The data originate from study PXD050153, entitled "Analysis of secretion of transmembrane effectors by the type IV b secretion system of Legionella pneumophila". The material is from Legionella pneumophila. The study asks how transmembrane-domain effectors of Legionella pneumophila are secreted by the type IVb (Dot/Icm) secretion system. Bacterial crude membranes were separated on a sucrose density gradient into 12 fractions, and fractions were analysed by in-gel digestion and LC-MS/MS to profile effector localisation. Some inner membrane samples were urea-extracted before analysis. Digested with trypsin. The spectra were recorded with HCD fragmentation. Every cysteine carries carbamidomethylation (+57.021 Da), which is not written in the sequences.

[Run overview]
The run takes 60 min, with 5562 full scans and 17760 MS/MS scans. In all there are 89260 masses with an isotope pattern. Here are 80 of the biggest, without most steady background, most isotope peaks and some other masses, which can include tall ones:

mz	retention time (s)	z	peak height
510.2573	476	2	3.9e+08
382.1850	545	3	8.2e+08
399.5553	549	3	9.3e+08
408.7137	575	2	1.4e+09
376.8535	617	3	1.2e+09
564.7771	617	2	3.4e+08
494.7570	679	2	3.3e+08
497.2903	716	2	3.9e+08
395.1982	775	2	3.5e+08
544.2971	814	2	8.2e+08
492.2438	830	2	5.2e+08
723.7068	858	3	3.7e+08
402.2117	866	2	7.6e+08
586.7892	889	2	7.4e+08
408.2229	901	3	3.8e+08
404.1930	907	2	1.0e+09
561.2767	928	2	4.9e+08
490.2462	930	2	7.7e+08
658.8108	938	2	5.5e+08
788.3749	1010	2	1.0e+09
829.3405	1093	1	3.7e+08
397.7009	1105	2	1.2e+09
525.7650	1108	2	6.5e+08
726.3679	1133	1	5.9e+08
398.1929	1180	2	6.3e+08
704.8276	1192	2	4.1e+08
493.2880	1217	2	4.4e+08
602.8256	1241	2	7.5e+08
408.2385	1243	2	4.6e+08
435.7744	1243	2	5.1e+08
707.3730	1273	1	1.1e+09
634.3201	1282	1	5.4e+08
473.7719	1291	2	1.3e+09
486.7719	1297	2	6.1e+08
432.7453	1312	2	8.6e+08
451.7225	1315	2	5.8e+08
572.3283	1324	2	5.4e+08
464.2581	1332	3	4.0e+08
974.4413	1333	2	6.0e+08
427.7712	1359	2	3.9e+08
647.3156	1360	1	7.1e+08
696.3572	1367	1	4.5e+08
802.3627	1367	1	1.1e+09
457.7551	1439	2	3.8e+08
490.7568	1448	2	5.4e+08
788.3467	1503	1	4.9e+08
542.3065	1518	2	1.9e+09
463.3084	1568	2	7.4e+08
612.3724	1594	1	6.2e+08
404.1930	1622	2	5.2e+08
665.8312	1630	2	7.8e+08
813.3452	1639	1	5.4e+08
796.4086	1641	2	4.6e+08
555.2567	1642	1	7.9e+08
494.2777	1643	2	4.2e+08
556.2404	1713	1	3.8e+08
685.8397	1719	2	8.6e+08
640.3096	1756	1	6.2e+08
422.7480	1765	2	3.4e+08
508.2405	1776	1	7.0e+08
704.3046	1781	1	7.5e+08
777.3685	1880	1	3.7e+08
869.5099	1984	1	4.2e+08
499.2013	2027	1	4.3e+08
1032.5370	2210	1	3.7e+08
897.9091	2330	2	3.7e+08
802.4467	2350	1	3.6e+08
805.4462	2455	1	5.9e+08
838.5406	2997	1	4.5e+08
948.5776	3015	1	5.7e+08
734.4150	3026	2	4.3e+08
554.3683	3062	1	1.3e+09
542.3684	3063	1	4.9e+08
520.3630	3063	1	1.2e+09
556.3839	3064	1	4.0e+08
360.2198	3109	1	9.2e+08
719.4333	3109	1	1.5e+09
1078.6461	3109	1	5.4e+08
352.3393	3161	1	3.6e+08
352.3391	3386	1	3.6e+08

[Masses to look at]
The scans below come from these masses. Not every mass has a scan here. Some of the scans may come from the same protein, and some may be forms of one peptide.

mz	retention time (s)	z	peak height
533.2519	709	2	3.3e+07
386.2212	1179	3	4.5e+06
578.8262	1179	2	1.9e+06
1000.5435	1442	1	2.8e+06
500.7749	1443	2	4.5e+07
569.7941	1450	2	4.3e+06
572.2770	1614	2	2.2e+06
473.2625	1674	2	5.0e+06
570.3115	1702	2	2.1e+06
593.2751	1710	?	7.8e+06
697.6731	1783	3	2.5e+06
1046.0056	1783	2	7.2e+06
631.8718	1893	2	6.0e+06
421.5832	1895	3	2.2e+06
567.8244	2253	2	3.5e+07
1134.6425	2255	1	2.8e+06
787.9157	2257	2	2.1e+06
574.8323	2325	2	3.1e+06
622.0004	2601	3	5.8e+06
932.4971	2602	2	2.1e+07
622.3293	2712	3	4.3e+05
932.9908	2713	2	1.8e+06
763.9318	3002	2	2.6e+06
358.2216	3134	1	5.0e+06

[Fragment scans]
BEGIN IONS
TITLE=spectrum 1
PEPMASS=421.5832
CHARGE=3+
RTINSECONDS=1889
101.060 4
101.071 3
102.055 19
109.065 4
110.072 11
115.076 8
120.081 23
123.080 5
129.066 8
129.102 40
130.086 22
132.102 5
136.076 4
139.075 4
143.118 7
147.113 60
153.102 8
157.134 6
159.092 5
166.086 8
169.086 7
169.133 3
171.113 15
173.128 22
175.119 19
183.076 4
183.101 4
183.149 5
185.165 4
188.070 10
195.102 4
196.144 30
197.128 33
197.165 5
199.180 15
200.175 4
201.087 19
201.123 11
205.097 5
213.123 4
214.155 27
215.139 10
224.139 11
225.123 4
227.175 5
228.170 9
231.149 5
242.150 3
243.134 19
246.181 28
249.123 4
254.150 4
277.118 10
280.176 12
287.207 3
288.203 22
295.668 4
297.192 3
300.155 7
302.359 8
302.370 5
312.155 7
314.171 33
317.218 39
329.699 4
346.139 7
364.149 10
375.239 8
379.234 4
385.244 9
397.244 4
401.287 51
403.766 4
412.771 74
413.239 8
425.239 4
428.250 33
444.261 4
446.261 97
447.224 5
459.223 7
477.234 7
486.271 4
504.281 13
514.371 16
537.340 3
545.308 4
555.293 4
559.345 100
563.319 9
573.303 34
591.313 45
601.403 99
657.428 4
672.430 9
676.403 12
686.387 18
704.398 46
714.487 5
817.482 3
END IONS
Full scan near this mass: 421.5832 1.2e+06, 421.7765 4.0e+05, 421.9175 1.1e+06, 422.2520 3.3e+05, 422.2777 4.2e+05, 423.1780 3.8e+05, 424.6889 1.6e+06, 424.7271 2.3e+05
Best match: KVFESLIEAVK
P(correct): 0.99
Alternative assignments: none
Peak assignments:
- y1+, 147.11
- y2+, 246.18
- y3+, 317.22
- y4+, 446.26
- y5+, 559.35
- y5++, 280.18
- y6+, 672.43
- b2+, 228.17
- b3+, 375.24
- b4+, 504.28
- b5+, 591.31
- b6+, 704.40
- b7+, 817.48
- y1-H2O+, 129.10
- y1-NH3+, 130.09
- y4-H2O+, 428.25
- b4-H2O+, 486.27
- b5-H2O+, 573.30
- b6-H2O+, 686.39
- a2+, 200.18
- a5+, 563.32
- a6+, 676.40
- EAV internal, 300.16
- IEA internal, 314.17
- FES-H2O internal, 346.14
- FES internal, 364.15
- IEAV internal, 413.24
- FESL internal, 477.23
- E immonium, 102.06
- F immonium, 120.08

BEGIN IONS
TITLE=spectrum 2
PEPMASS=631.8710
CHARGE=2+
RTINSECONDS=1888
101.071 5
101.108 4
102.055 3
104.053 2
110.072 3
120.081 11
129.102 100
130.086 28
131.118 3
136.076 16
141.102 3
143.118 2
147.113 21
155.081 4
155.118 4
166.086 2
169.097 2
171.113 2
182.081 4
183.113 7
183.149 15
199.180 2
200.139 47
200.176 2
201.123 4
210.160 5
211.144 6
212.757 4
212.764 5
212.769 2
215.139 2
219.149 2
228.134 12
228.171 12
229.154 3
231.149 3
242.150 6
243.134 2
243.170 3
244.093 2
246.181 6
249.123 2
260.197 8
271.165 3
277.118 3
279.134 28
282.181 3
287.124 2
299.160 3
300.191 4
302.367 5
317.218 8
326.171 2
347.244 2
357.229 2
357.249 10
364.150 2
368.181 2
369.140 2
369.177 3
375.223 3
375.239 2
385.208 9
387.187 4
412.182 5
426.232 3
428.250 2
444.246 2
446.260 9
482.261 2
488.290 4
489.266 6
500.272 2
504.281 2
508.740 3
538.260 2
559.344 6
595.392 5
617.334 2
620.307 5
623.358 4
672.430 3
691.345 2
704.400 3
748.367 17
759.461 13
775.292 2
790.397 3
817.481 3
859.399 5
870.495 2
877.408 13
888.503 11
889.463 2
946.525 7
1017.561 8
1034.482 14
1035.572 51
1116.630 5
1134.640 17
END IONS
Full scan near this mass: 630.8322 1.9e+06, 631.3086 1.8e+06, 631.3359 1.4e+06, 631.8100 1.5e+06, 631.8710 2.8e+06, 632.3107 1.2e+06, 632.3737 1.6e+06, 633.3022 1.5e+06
Same neutral mass as scan 1, in a different charge state and at about the same time. The peaks in common include that scan's b6+, b7+, y1+, y2+, y3+, y4+, y5+ and y6+.
Best match: KVFESLIEAVK
P(correct): 0.99
Alternative assignments: none
Peak assignments:
- y1+, 147.11
- y2+, 246.18
- y3+, 317.22
- y4+, 446.26
- y5+, 559.34
- y6+, 672.43
- y7+, 759.46
- y8+, 888.50
- y9+, 1035.57
- y10+, 1134.64
- b2+, 228.17
- b3+, 375.24
- b4+, 504.28
- b6+, 704.40
- b7+, 817.48
- b8+, 946.53
- b9+, 1017.56
- b10+, 1116.63
- y1-H2O+, 129.10
- y1-NH3+, 130.09
- y2-NH3+, 229.15
- y3-NH3+, 300.19
- y4-H2O+, 428.25
- y8-H2O+, 870.50
- b2-H2O+, 210.16
- b2-NH3+, 211.14
- b3-H2O+, 357.23
- a1+, 101.11
- a2+, 200.18
- a3+, 347.24
- precursor-NH3++, 623.36
- FES internal, 364.15
- E immonium, 102.06
- F immonium, 120.08

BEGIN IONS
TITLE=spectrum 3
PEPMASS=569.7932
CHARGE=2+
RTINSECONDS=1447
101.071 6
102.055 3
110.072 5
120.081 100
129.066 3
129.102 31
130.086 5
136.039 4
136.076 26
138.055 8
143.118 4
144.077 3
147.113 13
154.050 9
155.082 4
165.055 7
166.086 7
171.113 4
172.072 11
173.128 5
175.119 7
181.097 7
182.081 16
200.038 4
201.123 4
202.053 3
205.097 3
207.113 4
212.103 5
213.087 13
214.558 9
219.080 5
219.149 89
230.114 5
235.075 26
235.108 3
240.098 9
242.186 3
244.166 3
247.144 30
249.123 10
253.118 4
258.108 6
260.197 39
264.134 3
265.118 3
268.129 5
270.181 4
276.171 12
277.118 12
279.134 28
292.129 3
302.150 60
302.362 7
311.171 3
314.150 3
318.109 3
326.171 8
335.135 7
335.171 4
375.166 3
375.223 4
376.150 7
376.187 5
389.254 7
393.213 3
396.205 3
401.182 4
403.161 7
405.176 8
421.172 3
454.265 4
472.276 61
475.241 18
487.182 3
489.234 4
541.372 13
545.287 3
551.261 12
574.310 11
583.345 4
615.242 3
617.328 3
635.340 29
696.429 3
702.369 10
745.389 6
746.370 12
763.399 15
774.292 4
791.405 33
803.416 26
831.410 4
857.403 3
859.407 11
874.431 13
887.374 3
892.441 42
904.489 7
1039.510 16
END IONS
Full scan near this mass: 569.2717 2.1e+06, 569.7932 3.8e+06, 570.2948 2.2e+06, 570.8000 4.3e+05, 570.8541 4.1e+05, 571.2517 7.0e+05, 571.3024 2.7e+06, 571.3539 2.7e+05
Best match: VFEQYPDLK
P(correct): 0.99
Alternative assignments: none
Peak assignments:
- y1+, 147.11
- y2+, 260.20
- y3+, 375.22
- y4+, 472.28
- y5+, 635.34
- y6+, 763.40
- y7+, 892.44
- y8+, 1039.51
- b2+, 247.14
- b3+, 376.19
- y1-H2O+, 129.10
- y1-NH3+, 130.09
- y2-H2O+, 242.19
- y4-H2O+, 454.27
- y5-H2O+, 617.33
- y6-H2O+, 745.39
- y6-NH3+, 746.37
- y7-H2O+, 874.43
- a2+, 219.15
- PD internal, 213.09
- EQ-CO internal, 230.11
- EQ-H2O internal, 240.10
- FE-CO internal, 249.12
- EQ internal, 258.11
- QY-CO internal, 264.13
- FE internal, 277.12
- QY internal, 292.13
- PDL internal, 326.17
- YPD internal, 376.15
- EQY-H2O internal, 403.16
- FEQ internal, 405.18
- EQY internal, 421.17
- YPDL internal, 489.23
- Q immonium, 101.07
- E immonium, 102.06
- F immonium, 120.08
- Y immonium, 136.08

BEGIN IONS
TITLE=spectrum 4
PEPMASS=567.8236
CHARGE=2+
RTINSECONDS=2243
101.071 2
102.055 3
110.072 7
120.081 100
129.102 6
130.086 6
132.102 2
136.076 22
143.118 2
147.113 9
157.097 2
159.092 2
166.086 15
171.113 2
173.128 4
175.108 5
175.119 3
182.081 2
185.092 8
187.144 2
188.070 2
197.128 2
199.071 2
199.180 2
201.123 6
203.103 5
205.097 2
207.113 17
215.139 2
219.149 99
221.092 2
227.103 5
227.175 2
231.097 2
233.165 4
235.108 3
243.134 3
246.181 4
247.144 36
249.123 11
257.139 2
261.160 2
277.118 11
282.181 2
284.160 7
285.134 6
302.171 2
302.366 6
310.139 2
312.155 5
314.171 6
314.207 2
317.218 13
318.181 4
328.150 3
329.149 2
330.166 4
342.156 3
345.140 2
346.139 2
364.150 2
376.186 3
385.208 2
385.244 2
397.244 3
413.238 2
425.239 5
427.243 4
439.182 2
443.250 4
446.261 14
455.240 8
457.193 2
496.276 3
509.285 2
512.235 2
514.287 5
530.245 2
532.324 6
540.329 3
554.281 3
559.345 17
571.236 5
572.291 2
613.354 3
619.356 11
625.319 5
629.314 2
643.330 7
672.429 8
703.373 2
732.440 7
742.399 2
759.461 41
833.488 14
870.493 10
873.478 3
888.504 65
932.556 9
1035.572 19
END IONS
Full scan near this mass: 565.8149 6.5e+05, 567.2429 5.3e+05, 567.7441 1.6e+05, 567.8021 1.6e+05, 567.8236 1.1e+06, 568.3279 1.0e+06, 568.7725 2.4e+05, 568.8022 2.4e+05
Against scan 2, this peptide measures about 128.09 Da lighter. Recurring here: scan 2's y2+, y3+, y4+, y5+, y6+, y7+, y8+ and y9+. Moved by the same mass: that scan's b3+ to 247.14 (b2+ here), b4+ to 376.19 (b3+ here).
Best match: VFESLIEAVK
P(correct): 0.99
Alternative assignments: none
Peak assignments:
- y1+, 147.11
- y2+, 246.18
- y3+, 317.22
- y4+, 446.26
- y5+, 559.35
- y6+, 672.43
- y7+, 759.46
- y8+, 888.50
- y9+, 1035.57
- b2+, 247.14
- b3+, 376.19
- y1-H2O+, 129.10
- y1-NH3+, 130.09
- y8-H2O+, 870.49
- y9-H2O++, 509.29
- a2+, 219.15
- AV-CO internal, 143.12
- AV internal, 171.11
- SL-CO internal, 173.13
- LI-CO internal, 199.18
- SL internal, 201.12
- IE-CO internal, 215.14
- LI internal, 227.18
- IE internal, 243.13
- FE-CO internal, 249.12
- FE internal, 277.12
- ESL-H2O internal, 312.16
- IEA internal, 314.17
- SLI internal, 314.21
- ESL internal, 330.17
- FES-H2O internal, 346.14
- FES internal, 364.15
- IEAV internal, 413.24
- ESLI internal, 443.25
- E immonium, 102.06
- F immonium, 120.08

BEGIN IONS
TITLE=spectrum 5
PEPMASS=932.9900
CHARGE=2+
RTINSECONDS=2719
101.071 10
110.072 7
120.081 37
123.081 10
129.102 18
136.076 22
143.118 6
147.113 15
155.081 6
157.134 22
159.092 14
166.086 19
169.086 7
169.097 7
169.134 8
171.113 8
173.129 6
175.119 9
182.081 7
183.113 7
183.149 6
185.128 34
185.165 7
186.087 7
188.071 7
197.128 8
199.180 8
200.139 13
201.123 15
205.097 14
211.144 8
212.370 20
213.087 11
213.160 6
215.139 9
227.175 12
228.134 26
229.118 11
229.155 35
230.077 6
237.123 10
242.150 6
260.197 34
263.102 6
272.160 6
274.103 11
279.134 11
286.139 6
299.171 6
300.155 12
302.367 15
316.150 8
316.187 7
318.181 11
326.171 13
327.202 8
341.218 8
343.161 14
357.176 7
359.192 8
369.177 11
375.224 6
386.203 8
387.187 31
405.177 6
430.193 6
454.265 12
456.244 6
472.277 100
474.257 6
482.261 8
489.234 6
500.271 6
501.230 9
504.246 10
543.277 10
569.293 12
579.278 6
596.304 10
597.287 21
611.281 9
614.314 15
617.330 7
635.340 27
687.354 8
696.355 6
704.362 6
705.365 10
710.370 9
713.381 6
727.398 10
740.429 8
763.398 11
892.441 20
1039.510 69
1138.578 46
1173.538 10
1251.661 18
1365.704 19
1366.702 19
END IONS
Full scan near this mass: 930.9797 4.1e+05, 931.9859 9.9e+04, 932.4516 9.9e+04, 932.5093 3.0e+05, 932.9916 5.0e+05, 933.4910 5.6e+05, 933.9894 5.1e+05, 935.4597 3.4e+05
Relative to scan 3, the neutral mass is about 726.39 Da heavier. Shared peaks include scan 3's y1+, y2+, y3+, y4+, y5+, y6+, y7+ and y8+.
Best match: IASN(+0.98)LNLVFEQYPDLK
P(correct): 0.98
Alternative assignments: none
Peak assignments:
- y1+, 147.11
- y2+, 260.20
- y3+, 375.22
- y4+, 472.28
- y5+, 635.34
- y6+, 763.40
- y7+, 892.44
- y8+, 1039.51
- y9+, 1138.58
- y10+, 1251.66
- y11+, 1365.70
- b2+, 185.13
- b3+, 272.16
- b4+, 387.19
- b5+, 500.27
- b6+, 614.31
- b7+, 727.40
- y1-H2O+, 129.10
- y4-H2O+, 454.27
- y5-H2O+, 617.33
- b4-H2O+, 369.18
- b5-H2O+, 482.26
- b6-H2O+, 596.30
- b6-NH3+, 597.29
- b7-NH3+, 710.37
- a2+, 157.13
- a4+, 359.19
- LV-CO internal, 185.17
- LN-CO internal, 200.14
- N(+0.98)L-CO internal, 201.12
- PD internal, 213.09
- LV internal, 213.16
- LN internal, 228.13
- N(+0.98)L internal, 229.12
- ASN(+0.98) internal, 274.10
- SN(+0.98)L internal, 316.15
- PDL internal, 326.17
- NLV internal, 327.20
- LNL internal, 341.22
- N(+0.98)LN internal, 343.16
- FEQ internal, 405.18
- SN(+0.98)LN internal, 430.19
- N(+0.98)LNL internal, 456.24
- YPDL internal, 489.23
- VFEQ internal, 504.25
- Q immonium, 101.07
- F immonium, 120.08
- Y immonium, 136.08
- y11+ isotope, 1366.70

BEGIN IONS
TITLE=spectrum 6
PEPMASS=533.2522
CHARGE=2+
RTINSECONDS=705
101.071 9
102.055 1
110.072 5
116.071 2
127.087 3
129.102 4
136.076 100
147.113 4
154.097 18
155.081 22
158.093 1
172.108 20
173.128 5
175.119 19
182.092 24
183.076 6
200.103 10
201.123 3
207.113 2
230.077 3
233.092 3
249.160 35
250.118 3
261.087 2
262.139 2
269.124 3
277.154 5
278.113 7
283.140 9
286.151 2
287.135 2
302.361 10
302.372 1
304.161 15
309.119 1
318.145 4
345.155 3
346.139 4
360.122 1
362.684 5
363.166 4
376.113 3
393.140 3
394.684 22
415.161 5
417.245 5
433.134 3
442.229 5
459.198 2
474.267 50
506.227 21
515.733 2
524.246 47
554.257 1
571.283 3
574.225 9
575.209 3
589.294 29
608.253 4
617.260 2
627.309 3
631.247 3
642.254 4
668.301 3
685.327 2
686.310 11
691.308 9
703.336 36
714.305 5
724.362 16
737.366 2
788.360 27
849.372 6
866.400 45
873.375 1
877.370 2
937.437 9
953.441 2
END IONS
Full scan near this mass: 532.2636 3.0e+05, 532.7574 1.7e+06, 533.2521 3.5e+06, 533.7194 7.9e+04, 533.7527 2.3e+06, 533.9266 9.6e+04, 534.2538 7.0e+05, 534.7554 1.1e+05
Best match: QAYNDGIER
P(correct): 0.99
Alternative assignments: none
Peak assignments:
- y1+, 175.12
- y2+, 304.16
- y3+, 417.25
- y4+, 474.27
- y5+, 589.29
- y6+, 703.34
- y7+, 866.40
- y8+, 937.44
- b2+, 200.10
- b3+, 363.17
- y1-NH3+, 158.09
- y2-H2O+, 286.15
- y2-NH3+, 287.14
- y5-H2O+, 571.28
- y6-H2O+, 685.33
- y6-NH3+, 686.31
- y7-NH3+, 849.37
- b2-H2O+, 182.09
- b2-NH3+, 183.08
- b3-H2O+, 345.16
- b3-NH3+, 346.14
- b4-H2O+, 459.20
- b5-H2O+, 574.23
- b5-NH3+, 575.21
- b6-H2O+, 631.25
- b8-H2O+, 873.38
- a1+, 101.07
- a2+, 172.11
- precursor-H2O++, 524.25
- ND internal, 230.08
- YN-CO internal, 250.12
- YN internal, 278.11
- YND internal, 393.14
- E immonium, 102.06
- Y immonium, 136.08

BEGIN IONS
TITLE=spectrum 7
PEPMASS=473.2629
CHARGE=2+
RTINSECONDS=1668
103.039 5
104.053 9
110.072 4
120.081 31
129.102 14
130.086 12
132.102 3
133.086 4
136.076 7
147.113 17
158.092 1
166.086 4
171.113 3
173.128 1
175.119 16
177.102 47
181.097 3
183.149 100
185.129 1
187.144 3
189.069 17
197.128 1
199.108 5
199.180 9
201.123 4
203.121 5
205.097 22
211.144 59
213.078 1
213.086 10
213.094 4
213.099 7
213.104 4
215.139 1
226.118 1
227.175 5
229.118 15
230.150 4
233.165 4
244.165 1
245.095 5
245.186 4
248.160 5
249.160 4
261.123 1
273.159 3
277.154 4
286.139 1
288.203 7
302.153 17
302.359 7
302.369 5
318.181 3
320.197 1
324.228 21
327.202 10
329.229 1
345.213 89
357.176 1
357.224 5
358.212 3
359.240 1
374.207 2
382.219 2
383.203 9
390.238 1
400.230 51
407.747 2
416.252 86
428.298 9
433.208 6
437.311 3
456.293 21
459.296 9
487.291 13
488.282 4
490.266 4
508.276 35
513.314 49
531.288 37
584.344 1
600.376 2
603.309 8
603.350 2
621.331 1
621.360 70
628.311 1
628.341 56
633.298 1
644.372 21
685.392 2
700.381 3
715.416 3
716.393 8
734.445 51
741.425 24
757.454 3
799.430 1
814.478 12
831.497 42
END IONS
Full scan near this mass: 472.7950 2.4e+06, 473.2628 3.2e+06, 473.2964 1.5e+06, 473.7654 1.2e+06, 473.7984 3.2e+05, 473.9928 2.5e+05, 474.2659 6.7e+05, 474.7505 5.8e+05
Best match: GFIDIPQR
P(correct): 0.99
Alternative assignments: none
Peak assignments:
- y1+, 175.12
- y3+, 400.23
- y4+, 513.31
- y5+, 628.34
- y6+, 741.43
- b2+, 205.10
- b3+, 318.18
- b4+, 433.21
- y1-NH3+, 158.09
- y3-H2O+, 382.22
- y3-NH3+, 383.20
- a2+, 177.10
- F immonium, 120.08

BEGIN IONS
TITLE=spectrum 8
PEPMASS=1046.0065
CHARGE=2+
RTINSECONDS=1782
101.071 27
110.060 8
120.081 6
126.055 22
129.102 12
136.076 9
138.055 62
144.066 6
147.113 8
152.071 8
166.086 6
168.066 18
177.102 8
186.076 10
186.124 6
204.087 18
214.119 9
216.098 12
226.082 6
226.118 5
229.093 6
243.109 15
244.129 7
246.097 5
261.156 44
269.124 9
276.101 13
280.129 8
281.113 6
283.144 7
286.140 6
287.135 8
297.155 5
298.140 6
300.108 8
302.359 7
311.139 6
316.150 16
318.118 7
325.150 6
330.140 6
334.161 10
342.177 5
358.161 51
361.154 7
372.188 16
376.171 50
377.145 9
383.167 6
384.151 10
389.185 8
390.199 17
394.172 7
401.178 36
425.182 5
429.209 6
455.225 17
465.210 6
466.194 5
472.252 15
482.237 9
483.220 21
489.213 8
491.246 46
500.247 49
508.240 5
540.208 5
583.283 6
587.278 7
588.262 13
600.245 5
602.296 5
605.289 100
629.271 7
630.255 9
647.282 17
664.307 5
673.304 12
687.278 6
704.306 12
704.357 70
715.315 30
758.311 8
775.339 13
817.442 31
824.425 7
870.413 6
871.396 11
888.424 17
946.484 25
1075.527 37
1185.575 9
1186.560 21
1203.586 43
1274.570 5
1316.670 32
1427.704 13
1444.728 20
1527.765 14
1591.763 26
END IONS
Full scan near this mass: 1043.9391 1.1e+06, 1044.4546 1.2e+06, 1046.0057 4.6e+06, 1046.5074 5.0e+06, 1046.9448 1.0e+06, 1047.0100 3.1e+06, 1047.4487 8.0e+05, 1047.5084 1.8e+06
Best match: ASQNVM(+15.99)QLQEEIVNTENK
P(correct): 0.99
Alternative assignments: none
Peak assignments:
- y1+, 147.11
- y2+, 261.16
- y3+, 390.20
- y4+, 491.25
- y5+, 605.29
- y6+, 704.36
- y7+, 817.44
- y8+, 946.48
- y9+, 1075.53
- y10+, 1203.59
- y10++, 602.30
- y11+, 1316.67
- y12+, 1444.73
- y13+, 1591.76
- b3+, 287.14
- b4+, 401.18
- b5+, 500.25
- b6+, 647.28
- b7+, 775.34
- b8+, 888.42
- b11+, 1274.57
- y1-H2O+, 129.10
- y2-NH3+, 244.13
- y3-H2O+, 372.19
- y5-H2O+, 587.28
- y5-NH3+, 588.26
- y10-H2O+, 1185.58
- y10-NH3+, 1186.56
- y12-NH3+, 1427.70
- y13-CH4SO+, 1527.77
- b3-H2O+, 269.12
- b4-H2O+, 383.17
- b4-NH3+, 384.15
- b5-H2O+, 482.24
- b5-NH3+, 483.22
- b6-CH4SO+, 583.28
- b6-H2O+, 629.27
- b6-NH3+, 630.26
- b7-NH3+, 758.31
- b8-CH4SO+, 824.43
- b8-H2O+, 870.41
- b8-NH3+, 871.40
- a5+, 472.25
- NV-CO internal, 186.12
- NV internal, 214.12
- SQ internal, 216.10
- QN internal, 243.11
- M(+15.99)Q internal, 276.10
- SQN internal, 330.14
- QNV internal, 342.18
- NVM(+15.99) internal, 361.15
- M(+15.99)QL internal, 389.19
- SQNV internal, 429.21
- QNVM(+15.99) internal, 489.21
- Q immonium, 101.07

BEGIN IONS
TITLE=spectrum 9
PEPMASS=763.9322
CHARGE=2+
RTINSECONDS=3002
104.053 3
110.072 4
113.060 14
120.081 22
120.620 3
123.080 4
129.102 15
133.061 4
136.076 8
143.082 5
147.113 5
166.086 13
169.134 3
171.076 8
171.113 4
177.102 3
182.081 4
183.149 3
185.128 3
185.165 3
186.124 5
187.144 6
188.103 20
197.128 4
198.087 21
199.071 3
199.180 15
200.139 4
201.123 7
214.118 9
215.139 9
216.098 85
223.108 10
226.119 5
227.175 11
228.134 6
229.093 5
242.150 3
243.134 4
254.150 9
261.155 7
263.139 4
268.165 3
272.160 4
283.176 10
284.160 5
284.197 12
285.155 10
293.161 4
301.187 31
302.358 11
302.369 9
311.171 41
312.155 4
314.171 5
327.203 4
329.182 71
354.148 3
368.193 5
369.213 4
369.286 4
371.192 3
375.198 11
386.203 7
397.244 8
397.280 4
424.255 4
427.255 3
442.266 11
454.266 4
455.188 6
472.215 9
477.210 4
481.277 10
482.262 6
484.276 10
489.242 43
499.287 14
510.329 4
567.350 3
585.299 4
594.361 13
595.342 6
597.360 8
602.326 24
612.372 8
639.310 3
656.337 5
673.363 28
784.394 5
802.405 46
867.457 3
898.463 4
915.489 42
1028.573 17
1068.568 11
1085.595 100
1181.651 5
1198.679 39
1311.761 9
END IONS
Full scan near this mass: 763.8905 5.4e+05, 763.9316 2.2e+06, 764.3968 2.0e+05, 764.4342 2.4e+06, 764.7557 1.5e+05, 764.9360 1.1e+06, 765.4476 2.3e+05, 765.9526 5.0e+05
Best match: NTLIGLIEAINNNK
P(correct): 0.99
Alternative assignments: none
Peak assignments:
- y1+, 147.11
- y2+, 261.16
- y3+, 375.20
- y4+, 489.24
- y5+, 602.33
- y6+, 673.36
- y7+, 802.41
- y8+, 915.49
- y9+, 1028.57
- y10+, 1085.60
- y11+, 1198.68
- y12+, 1311.76
- b2+, 216.10
- b3+, 329.18
- b4+, 442.27
- b5+, 499.29
- b6+, 612.37
- y1-H2O+, 129.10
- y4-NH3+, 472.22
- y5-NH3+, 585.30
- y6-NH3+, 656.34
- y7-H2O+, 784.39
- y8-NH3+, 898.46
- y10-NH3+, 1068.57
- y11-NH3+, 1181.65
- b2-H2O+, 198.09
- b2-NH3+, 199.07
- b3-H2O+, 311.17
- b3-NH3+, 312.16
- b4-H2O+, 424.26
- b5-H2O+, 481.28
- b5-NH3+, 482.26
- b6-H2O+, 594.36
- b6-NH3+, 595.34
- a2+, 188.10
- a3+, 301.19
- IG internal, 171.11
- AI internal, 185.13
- TL-CO internal, 187.14
- TL-H2O internal, 197.13
- LI-CO internal, 199.18
- IN-CO internal, 200.14
- TL internal, 215.14
- LI internal, 227.18
- IN internal, 228.13
- NN internal, 229.09
- IE internal, 243.13
- LIG internal, 284.20
- IEA internal, 314.17
- LIGL internal, 397.28
- LIEA internal, 427.26

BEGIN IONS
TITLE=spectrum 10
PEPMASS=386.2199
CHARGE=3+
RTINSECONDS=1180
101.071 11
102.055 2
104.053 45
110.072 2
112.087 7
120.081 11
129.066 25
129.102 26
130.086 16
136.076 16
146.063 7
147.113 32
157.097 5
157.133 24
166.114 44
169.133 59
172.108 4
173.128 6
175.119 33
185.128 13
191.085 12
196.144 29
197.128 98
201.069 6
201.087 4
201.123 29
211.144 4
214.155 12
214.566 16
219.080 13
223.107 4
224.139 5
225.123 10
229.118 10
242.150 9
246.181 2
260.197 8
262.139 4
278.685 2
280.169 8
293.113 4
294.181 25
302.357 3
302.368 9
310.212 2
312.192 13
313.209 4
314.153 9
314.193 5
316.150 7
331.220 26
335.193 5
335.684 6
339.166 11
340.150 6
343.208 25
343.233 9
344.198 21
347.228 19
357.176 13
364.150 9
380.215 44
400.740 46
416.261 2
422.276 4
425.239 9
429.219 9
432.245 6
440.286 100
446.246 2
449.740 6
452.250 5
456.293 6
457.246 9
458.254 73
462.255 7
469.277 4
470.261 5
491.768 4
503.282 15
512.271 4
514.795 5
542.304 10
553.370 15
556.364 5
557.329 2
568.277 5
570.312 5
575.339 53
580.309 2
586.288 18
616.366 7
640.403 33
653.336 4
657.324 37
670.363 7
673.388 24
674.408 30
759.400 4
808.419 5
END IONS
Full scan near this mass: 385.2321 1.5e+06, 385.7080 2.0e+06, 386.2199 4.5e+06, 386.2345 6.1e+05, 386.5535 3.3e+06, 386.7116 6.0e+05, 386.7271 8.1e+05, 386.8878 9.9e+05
Best match: QIDIQLDRR
P(correct): 0.99
Alternative assignments: none
Peak assignments:
- y1+, 175.12
- y2+, 331.22
- y2++, 166.11
- y3+, 446.25
- y4++, 280.17
- y5++, 344.20
- y6++, 400.74
- y7++, 458.25
- y8++, 514.80
- b2+, 242.15
- b3+, 357.18
- b4+, 470.26
- b8++, 491.77
- y2-H2O+, 313.21
- y2-NH3+, 314.19
- y3-NH3+, 429.22
- y4-NH3+, 542.30
- y5-NH3+, 670.36
- y5-H2O++, 335.19
- y5-NH3++, 335.68
- y7-NH3++, 449.74
- b2-H2O+, 224.14
- b2-NH3+, 225.12
- b3-H2O+, 339.17
- b3-NH3+, 340.15
- b4-H2O+, 452.25
- b5-H2O+, 580.31
- b7-H2O+, 808.42
- a1+, 101.07
- a2+, 214.16
- precursor-H2O+++, 380.22
- R-NH3 immonium, 112.09

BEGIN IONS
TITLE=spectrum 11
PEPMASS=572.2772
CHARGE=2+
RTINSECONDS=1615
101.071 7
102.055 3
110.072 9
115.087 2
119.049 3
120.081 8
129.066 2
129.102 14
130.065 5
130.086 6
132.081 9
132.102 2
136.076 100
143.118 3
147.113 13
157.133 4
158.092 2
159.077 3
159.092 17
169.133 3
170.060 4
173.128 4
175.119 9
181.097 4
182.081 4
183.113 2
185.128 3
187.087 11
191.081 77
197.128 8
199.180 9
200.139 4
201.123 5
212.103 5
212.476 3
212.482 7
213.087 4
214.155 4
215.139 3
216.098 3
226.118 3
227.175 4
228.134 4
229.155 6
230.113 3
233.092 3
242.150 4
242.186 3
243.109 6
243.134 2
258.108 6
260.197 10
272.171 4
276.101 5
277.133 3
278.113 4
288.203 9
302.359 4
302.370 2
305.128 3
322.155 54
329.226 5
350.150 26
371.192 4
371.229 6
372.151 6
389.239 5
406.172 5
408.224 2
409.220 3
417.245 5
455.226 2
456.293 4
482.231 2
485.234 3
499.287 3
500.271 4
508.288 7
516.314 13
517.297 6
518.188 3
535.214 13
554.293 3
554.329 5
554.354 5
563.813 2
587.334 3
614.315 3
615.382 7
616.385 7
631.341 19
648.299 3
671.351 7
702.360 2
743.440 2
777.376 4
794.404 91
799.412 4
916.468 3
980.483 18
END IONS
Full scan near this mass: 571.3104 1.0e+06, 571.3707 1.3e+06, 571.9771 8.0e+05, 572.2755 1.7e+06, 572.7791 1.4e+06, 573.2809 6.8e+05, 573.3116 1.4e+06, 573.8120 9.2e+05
Best match: YWYNQELK
P(correct): 0.99
Alternative assignments: none
Peak assignments:
- y1+, 147.11
- y2+, 260.20
- y3+, 389.24
- y4+, 517.30
- y5+, 631.34
- y6+, 794.40
- y7+, 980.48
- b2+, 350.15
- y1-H2O+, 129.10
- y1-NH3+, 130.09
- y2-H2O+, 242.19
- y3-H2O+, 371.23
- y4-H2O+, 499.29
- y4-NH3+, 500.27
- y5-NH3+, 614.32
- y6-NH3+, 777.38
- y7-NH3++, 482.23
- a2+, 322.16
- EL-CO internal, 215.14
- QE-CO internal, 230.11
- NQ internal, 243.11
- EL internal, 243.13
- QE internal, 258.11
- YN internal, 278.11
- QEL internal, 371.19
- NQE internal, 372.15
- YNQ internal, 406.17
- NQEL internal, 485.23
- YNQE internal, 535.21
- Q immonium, 101.07
- E immonium, 102.06
- Y immonium, 136.08
- W immonium, 159.09

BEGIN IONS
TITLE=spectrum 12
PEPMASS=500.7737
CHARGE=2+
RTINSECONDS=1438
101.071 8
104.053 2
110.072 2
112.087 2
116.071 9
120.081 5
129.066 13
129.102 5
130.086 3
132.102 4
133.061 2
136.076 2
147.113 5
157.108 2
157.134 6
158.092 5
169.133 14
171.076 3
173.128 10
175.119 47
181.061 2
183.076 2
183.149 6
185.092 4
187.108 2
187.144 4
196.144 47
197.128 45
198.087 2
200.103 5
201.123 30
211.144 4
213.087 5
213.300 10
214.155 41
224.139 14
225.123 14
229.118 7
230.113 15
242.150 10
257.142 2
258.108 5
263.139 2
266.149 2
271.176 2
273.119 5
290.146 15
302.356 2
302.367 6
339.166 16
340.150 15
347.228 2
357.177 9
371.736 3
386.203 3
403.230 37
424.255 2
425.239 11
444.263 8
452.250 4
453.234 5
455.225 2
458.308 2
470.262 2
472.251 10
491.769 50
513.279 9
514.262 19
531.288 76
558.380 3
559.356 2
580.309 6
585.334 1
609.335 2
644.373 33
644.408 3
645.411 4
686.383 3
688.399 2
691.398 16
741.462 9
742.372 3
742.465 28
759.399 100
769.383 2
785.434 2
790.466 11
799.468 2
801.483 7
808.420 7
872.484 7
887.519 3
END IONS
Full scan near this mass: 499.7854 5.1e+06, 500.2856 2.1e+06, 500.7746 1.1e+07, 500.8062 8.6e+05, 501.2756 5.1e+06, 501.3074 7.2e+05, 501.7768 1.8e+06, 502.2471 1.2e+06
Relative to scan 10, the neutral mass is about 156.11 Da lighter. Shared peaks include that scan's b2+, b3+, b4+ and y1+. Shifted by that mass, divided by the ion's charge: that scan's y3+ to 290.15 (y2+ here), y5++ to 266.15 (y4++ here).
Best match: QIDIQLDR
P(correct): 0.99
Alternative assignments: none
Peak assignments:
- y1+, 175.12
- y2+, 290.15
- y3+, 403.23
- y4+, 531.29
- y4++, 266.15
- y5+, 644.37
- y6+, 759.40
- y7+, 872.48
- b2+, 242.15
- b3+, 357.18
- b4+, 470.26
- y1-H2O+, 157.11
- y1-NH3+, 158.09
- y2-NH3+, 273.12
- y3-NH3+, 386.20
- y4-H2O+, 513.28
- y4-NH3+, 514.26
- y4-H2O++, 257.14
- y6-NH3+, 742.37
- b2-H2O+, 224.14
- b2-NH3+, 225.12
- b3-H2O+, 339.17
- b3-NH3+, 340.15
- b4-H2O+, 452.25
- b4-NH3+, 453.23
- b5-H2O+, 580.31
- b7-H2O+, 808.42
- a1+, 101.07
- a2+, 214.16
- precursor-H2O++, 491.77
- ID-CO internal, 201.12
- ID internal, 229.12
- R-NH3 immonium, 112.09
Likely interfering peptide: LPVGSSISIK, 2+, precursor 500.81. Ions: y1+ 147.11, b2+ 211.14, y3+ 347.23, y7+ 691.40, y8+ 790.47, y9+ 887.52

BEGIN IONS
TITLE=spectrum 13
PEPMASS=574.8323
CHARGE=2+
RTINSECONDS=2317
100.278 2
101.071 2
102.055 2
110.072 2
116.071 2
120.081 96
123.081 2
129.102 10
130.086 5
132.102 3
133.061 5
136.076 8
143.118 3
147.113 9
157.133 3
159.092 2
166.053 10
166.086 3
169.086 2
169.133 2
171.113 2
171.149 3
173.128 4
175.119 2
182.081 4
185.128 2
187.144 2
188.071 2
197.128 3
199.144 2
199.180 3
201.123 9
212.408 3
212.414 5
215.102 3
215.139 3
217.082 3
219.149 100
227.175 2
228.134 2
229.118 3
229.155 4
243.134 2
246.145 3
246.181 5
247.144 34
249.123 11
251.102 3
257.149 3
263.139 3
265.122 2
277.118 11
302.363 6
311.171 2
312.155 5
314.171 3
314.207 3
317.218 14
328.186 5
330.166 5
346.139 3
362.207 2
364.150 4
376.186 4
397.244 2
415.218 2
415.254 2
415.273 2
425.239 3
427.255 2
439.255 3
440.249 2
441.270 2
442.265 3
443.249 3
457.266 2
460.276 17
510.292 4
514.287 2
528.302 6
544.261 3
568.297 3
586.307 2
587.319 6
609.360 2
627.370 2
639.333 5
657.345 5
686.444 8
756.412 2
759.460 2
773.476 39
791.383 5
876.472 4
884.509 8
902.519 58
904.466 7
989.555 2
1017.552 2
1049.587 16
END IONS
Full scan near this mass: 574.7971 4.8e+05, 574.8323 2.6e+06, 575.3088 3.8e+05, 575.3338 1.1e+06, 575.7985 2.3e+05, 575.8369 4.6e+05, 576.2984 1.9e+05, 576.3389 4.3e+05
Relative to scan 4, this peptide measures about 14.02 Da heavier. Shared peaks include that scan's b2+, b3+, y1+, y2+ and y3+. Shifted by that mass: that scan's y4+ to 460.28, y6+ to 686.44, y7+ to 773.48, y8+ to 902.52, y9+ to 1049.59.
Best match: VFESLIE(+14.02)AVK
P(correct): 0.90
Alternative assignments: none
Peak assignments:
- y1+, 147.11
- y2+, 246.18
- y3+, 317.22
- y4+, 460.28
- y6+, 686.44
- y7+, 773.48
- y8+, 902.52
- y9+, 1049.59
- b2+, 247.14
- b3+, 376.19
- y1-H2O+, 129.10
- y1-NH3+, 130.09
- y2-NH3+, 229.16
- y4-H2O+, 442.27
- y4-NH3+, 443.25
- y8-H2O+, 884.51
- a2+, 219.15
- AV-CO internal, 143.12
- AV internal, 171.11
- SL-CO internal, 173.13
- LI-CO internal, 199.18
- SL internal, 201.12
- E(+14.02)A internal, 215.10
- ES internal, 217.08
- LI internal, 227.18
- FE-CO internal, 249.12
- IE(+14.02) internal, 257.15
- FE internal, 277.12
- ESL-H2O internal, 312.16
- E(+14.02)AV internal, 314.17
- SLI internal, 314.21
- IE(+14.02)A internal, 328.19
- ESL internal, 330.17
- FES-H2O internal, 346.14
- FES internal, 364.15
- IE(+14.02)AV internal, 427.26
- LIE(+14.02)A internal, 441.27
- SLIE(+14.02) internal, 457.27
- E immonium, 102.06
- F immonium, 120.08

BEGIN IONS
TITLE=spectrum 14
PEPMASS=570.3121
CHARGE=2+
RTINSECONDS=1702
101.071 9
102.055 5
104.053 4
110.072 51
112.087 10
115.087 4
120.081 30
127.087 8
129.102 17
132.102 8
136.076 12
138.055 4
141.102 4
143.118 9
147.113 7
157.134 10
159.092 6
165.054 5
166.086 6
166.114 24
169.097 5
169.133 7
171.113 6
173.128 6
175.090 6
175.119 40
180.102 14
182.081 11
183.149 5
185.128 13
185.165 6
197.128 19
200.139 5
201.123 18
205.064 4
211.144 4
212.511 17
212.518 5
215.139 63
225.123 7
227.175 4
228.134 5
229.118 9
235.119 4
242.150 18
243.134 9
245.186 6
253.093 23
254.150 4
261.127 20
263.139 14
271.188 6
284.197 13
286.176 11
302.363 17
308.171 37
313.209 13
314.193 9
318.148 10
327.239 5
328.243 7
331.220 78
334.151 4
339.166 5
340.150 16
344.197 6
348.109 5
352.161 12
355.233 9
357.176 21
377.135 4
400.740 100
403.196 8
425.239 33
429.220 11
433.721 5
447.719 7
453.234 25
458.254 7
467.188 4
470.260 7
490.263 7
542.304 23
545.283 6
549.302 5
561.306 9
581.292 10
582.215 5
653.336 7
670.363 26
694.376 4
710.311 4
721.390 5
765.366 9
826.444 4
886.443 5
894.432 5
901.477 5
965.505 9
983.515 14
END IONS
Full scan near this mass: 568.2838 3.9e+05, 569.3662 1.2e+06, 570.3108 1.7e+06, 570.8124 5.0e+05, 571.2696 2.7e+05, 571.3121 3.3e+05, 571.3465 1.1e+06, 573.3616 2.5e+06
Compared with scan 10, the neutral mass is about 17.03 Da lighter. The peaks in common include that scan's y1+, y2+, y5++, y6++ and y7++. Shifted by that mass: that scan's b2+ to 225.12, b3+ to 340.15, b4+ to 453.23.
Best match: (-17.03)-QIDIQLDRR
P(correct): 0.99
Alternative assignments: none
Peak assignments:
- y1+, 175.12
- y2+, 331.22
- y5++, 344.20
- y6++, 400.74
- y7++, 458.25
- b2+, 225.12
- b3+, 340.15
- b4+, 453.23
- b5+, 581.29
- b6+, 694.38
- b8+, 965.51
- y2-H2O+, 313.21
- y2-NH3+, 314.19
- y3-NH3+, 429.22
- y4-NH3+, 542.30
- y5-NH3+, 670.36
- a2+, 197.13
- a4+, 425.24
- precursor-H2O++, 561.31
- IQL internal, 355.23
- DIQ internal, 357.18
- IDIQ internal, 470.26
- Q immonium, 101.07
- R-NH3 immonium, 112.09

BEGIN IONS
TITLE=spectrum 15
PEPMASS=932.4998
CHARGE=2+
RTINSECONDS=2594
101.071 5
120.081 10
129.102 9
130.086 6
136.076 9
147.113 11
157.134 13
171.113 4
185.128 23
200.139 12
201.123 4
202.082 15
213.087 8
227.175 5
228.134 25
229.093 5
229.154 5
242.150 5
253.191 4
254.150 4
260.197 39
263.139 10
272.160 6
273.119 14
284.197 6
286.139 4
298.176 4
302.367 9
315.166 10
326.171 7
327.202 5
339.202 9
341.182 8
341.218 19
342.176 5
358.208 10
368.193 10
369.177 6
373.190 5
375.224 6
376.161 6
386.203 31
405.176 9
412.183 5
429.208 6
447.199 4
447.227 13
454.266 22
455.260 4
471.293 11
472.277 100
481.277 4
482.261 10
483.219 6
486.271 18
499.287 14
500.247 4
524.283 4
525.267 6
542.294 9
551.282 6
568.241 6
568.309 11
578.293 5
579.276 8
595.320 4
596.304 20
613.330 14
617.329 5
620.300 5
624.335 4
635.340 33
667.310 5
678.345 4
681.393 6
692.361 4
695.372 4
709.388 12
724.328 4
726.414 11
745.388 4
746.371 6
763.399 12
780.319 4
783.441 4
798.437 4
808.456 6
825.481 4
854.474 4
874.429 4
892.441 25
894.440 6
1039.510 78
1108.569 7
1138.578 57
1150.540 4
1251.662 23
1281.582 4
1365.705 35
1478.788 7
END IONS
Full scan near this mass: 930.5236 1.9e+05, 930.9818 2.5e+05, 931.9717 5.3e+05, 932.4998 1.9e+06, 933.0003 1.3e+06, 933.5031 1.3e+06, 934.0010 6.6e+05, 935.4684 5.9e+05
Relative to scan 5, this peptide measures about 0.98 Da lighter. The peaks in common include that scan's y4+, y5+, y6+, y7+, y8+, y9+, y10+ and y11+. Moved by the same mass: scan 5's b4+ to 386.20, b5+ to 499.29, b6+ to 613.33, b7+ to 726.41.
Best match: IASNLNLVFEQYPDLK
P(correct): 0.99
Alternative assignments: none
Peak assignments:
- y1+, 147.11
- y2+, 260.20
- y3+, 375.22
- y4+, 472.28
- y5+, 635.34
- y6+, 763.40
- y7+, 892.44
- y8+, 1039.51
- y9+, 1138.58
- y10+, 1251.66
- y11+, 1365.71
- y12+, 1478.79
- b2+, 185.13
- b3+, 272.16
- b4+, 386.20
- b5+, 499.29
- b6+, 613.33
- b7+, 726.41
- b8+, 825.48
- y1-H2O+, 129.10
- y1-NH3+, 130.09
- y4-H2O+, 454.27
- y5-H2O+, 617.33
- y6-H2O+, 745.39
- y6-NH3+, 746.37
- y7-H2O+, 874.43
- b3-H2O+, 254.15
- b4-H2O+, 368.19
- b4-NH3+, 369.18
- b5-H2O+, 481.28
- b5-NH3+, 482.26
- b6-H2O+, 595.32
- b6-NH3+, 596.30
- b7-NH3+, 709.39
- b8-NH3+, 808.46
- a2+, 157.13
- a4+, 358.21
- a5+, 471.29
- NL-CO internal, 200.14
- SN internal, 202.08
- PD internal, 213.09
- NL internal, 228.13
- ASN internal, 273.12
- SNL internal, 315.17
- PDL internal, 326.17
- NLV internal, 327.20
- LNL internal, 341.22
- NLN internal, 342.18
- FEQ internal, 405.18
- SNLN internal, 429.21
- NLNL internal, 455.26
- FEQY internal, 568.24
- Q immonium, 101.07
- F immonium, 120.08
- Y immonium, 136.08

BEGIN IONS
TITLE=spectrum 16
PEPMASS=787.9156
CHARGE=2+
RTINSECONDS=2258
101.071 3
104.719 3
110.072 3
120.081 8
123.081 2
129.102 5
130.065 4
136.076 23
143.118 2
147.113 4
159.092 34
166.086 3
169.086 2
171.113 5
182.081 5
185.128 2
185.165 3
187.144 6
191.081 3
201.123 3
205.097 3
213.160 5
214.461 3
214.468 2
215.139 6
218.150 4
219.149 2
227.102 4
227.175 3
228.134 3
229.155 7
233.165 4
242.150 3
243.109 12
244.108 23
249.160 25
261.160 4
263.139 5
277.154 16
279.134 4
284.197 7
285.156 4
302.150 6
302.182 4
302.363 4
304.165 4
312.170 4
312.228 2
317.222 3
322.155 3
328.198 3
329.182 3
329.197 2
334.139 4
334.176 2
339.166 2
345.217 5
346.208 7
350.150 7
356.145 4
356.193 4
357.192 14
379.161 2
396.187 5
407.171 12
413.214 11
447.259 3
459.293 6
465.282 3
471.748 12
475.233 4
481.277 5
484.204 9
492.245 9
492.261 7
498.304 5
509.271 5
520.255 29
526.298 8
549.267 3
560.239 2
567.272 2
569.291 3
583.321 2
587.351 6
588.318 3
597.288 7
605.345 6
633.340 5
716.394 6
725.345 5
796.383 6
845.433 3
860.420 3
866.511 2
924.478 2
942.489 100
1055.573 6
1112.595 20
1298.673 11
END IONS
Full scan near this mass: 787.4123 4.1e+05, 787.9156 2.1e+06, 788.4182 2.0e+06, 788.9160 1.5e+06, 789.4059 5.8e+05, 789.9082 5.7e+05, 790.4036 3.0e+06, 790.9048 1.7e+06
Best match: IYWGLPEEQIQAK
P(correct): 0.99
Alternative assignments: none
Peak assignments:
- y1+, 147.11
- y2+, 218.15
- y3+, 346.21
- y4+, 459.29
- y5+, 587.35
- y6+, 716.39
- y7+, 845.43
- y8+, 942.49
- y8++, 471.75
- y9+, 1055.57
- y10+, 1112.60
- y11+, 1298.67
- b2+, 277.15
- b4+, 520.26
- b5+, 633.34
- y1-H2O+, 129.10
- y2-NH3+, 201.12
- y3-H2O+, 328.20
- y3-NH3+, 329.18
- y8-H2O+, 924.48
- a2+, 249.16
- a4+, 492.26
- a5+, 605.35
- GL-CO internal, 143.12
- GL internal, 171.11
- PE internal, 227.10
- QI internal, 242.15
- WG internal, 244.11
- YW-CO internal, 322.16
- YW internal, 350.15
- PEE internal, 356.15
- WGL internal, 357.19
- YWG internal, 407.17
- PEEQ internal, 484.20
- PEEQI internal, 597.29
- PEEQIQ internal, 725.35
- Q immonium, 101.07
- Y immonium, 136.08
- W immonium, 159.09

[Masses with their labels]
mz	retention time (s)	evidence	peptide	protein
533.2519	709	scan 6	QAYNDGIER	LemA family protein (A0A128R0K6)
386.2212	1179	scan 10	QIDIQLDRR	LemA family protein (A0A128R0K6)
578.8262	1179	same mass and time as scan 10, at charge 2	QIDIQLDRR	LemA family protein (A0A128R0K6)
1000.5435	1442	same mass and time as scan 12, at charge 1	QIDIQLDR	LemA family protein (A0A128R0K6)
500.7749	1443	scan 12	QIDIQLDR	LemA family protein (A0A128R0K6)
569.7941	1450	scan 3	VFEQYPDLK	LemA family protein (A0A128R0K6)
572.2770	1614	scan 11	YWYNQELK	ybhS
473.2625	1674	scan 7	GFIDIPQR	ybhS
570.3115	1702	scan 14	(-17.03)-QIDIQLDRR	LemA family protein (A0A128R0K6)
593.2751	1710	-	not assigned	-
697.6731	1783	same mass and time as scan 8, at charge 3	ASQNVM(+15.99)QLQEEIVNTENK	LemA family protein (A0A128R0K6)
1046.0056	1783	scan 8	ASQNVM(+15.99)QLQEEIVNTENK	LemA family protein (A0A128R0K6)
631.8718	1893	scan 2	KVFESLIEAVK	LemA family protein (A0A128R0K6)
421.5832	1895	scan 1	KVFESLIEAVK	LemA family protein (A0A128R0K6)
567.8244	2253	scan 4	VFESLIEAVK	LemA family protein (A0A128R0K6)
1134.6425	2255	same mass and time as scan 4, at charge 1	VFESLIEAVK	LemA family protein (A0A128R0K6)
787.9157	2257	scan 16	IYWGLPEEQIQAK	LemA family protein (A0A128R0K6)
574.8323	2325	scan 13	VFESLIE(+14.02)AVK	LemA family protein (A0A128R0K6)
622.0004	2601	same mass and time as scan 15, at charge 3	IASNLNLVFEQYPDLK	LemA family protein (A0A128R0K6)
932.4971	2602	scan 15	IASNLNLVFEQYPDLK	LemA family protein (A0A128R0K6)
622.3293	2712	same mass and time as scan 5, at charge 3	IASN(+0.98)LNLVFEQYPDLK	LemA family protein (A0A128R0K6)
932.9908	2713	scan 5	IASN(+0.98)LNLVFEQYPDLK	LemA family protein (A0A128R0K6)
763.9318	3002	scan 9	NTLIGLIEAINNNK	LemA family protein (A0A128R0K6)
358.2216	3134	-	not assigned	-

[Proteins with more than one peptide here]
- Scans 1, 2, 3, 4, 5, 6, 8, 9, 10, 12, 13, 14, 15 and 16: 10 peptides of LemA family protein (JBJ86_13905, A0A128R0K6). These scans cover residues 24-37, 39-47, 49-59, 101-134, 140-148 and 174-186 of its 193 residues.
- Scans 7 and 11: 2 peptides of ABC transporter permease (ybhS, A0A129B9S6). These scans cover residues 97-104 and 167-174 of its 373 residues.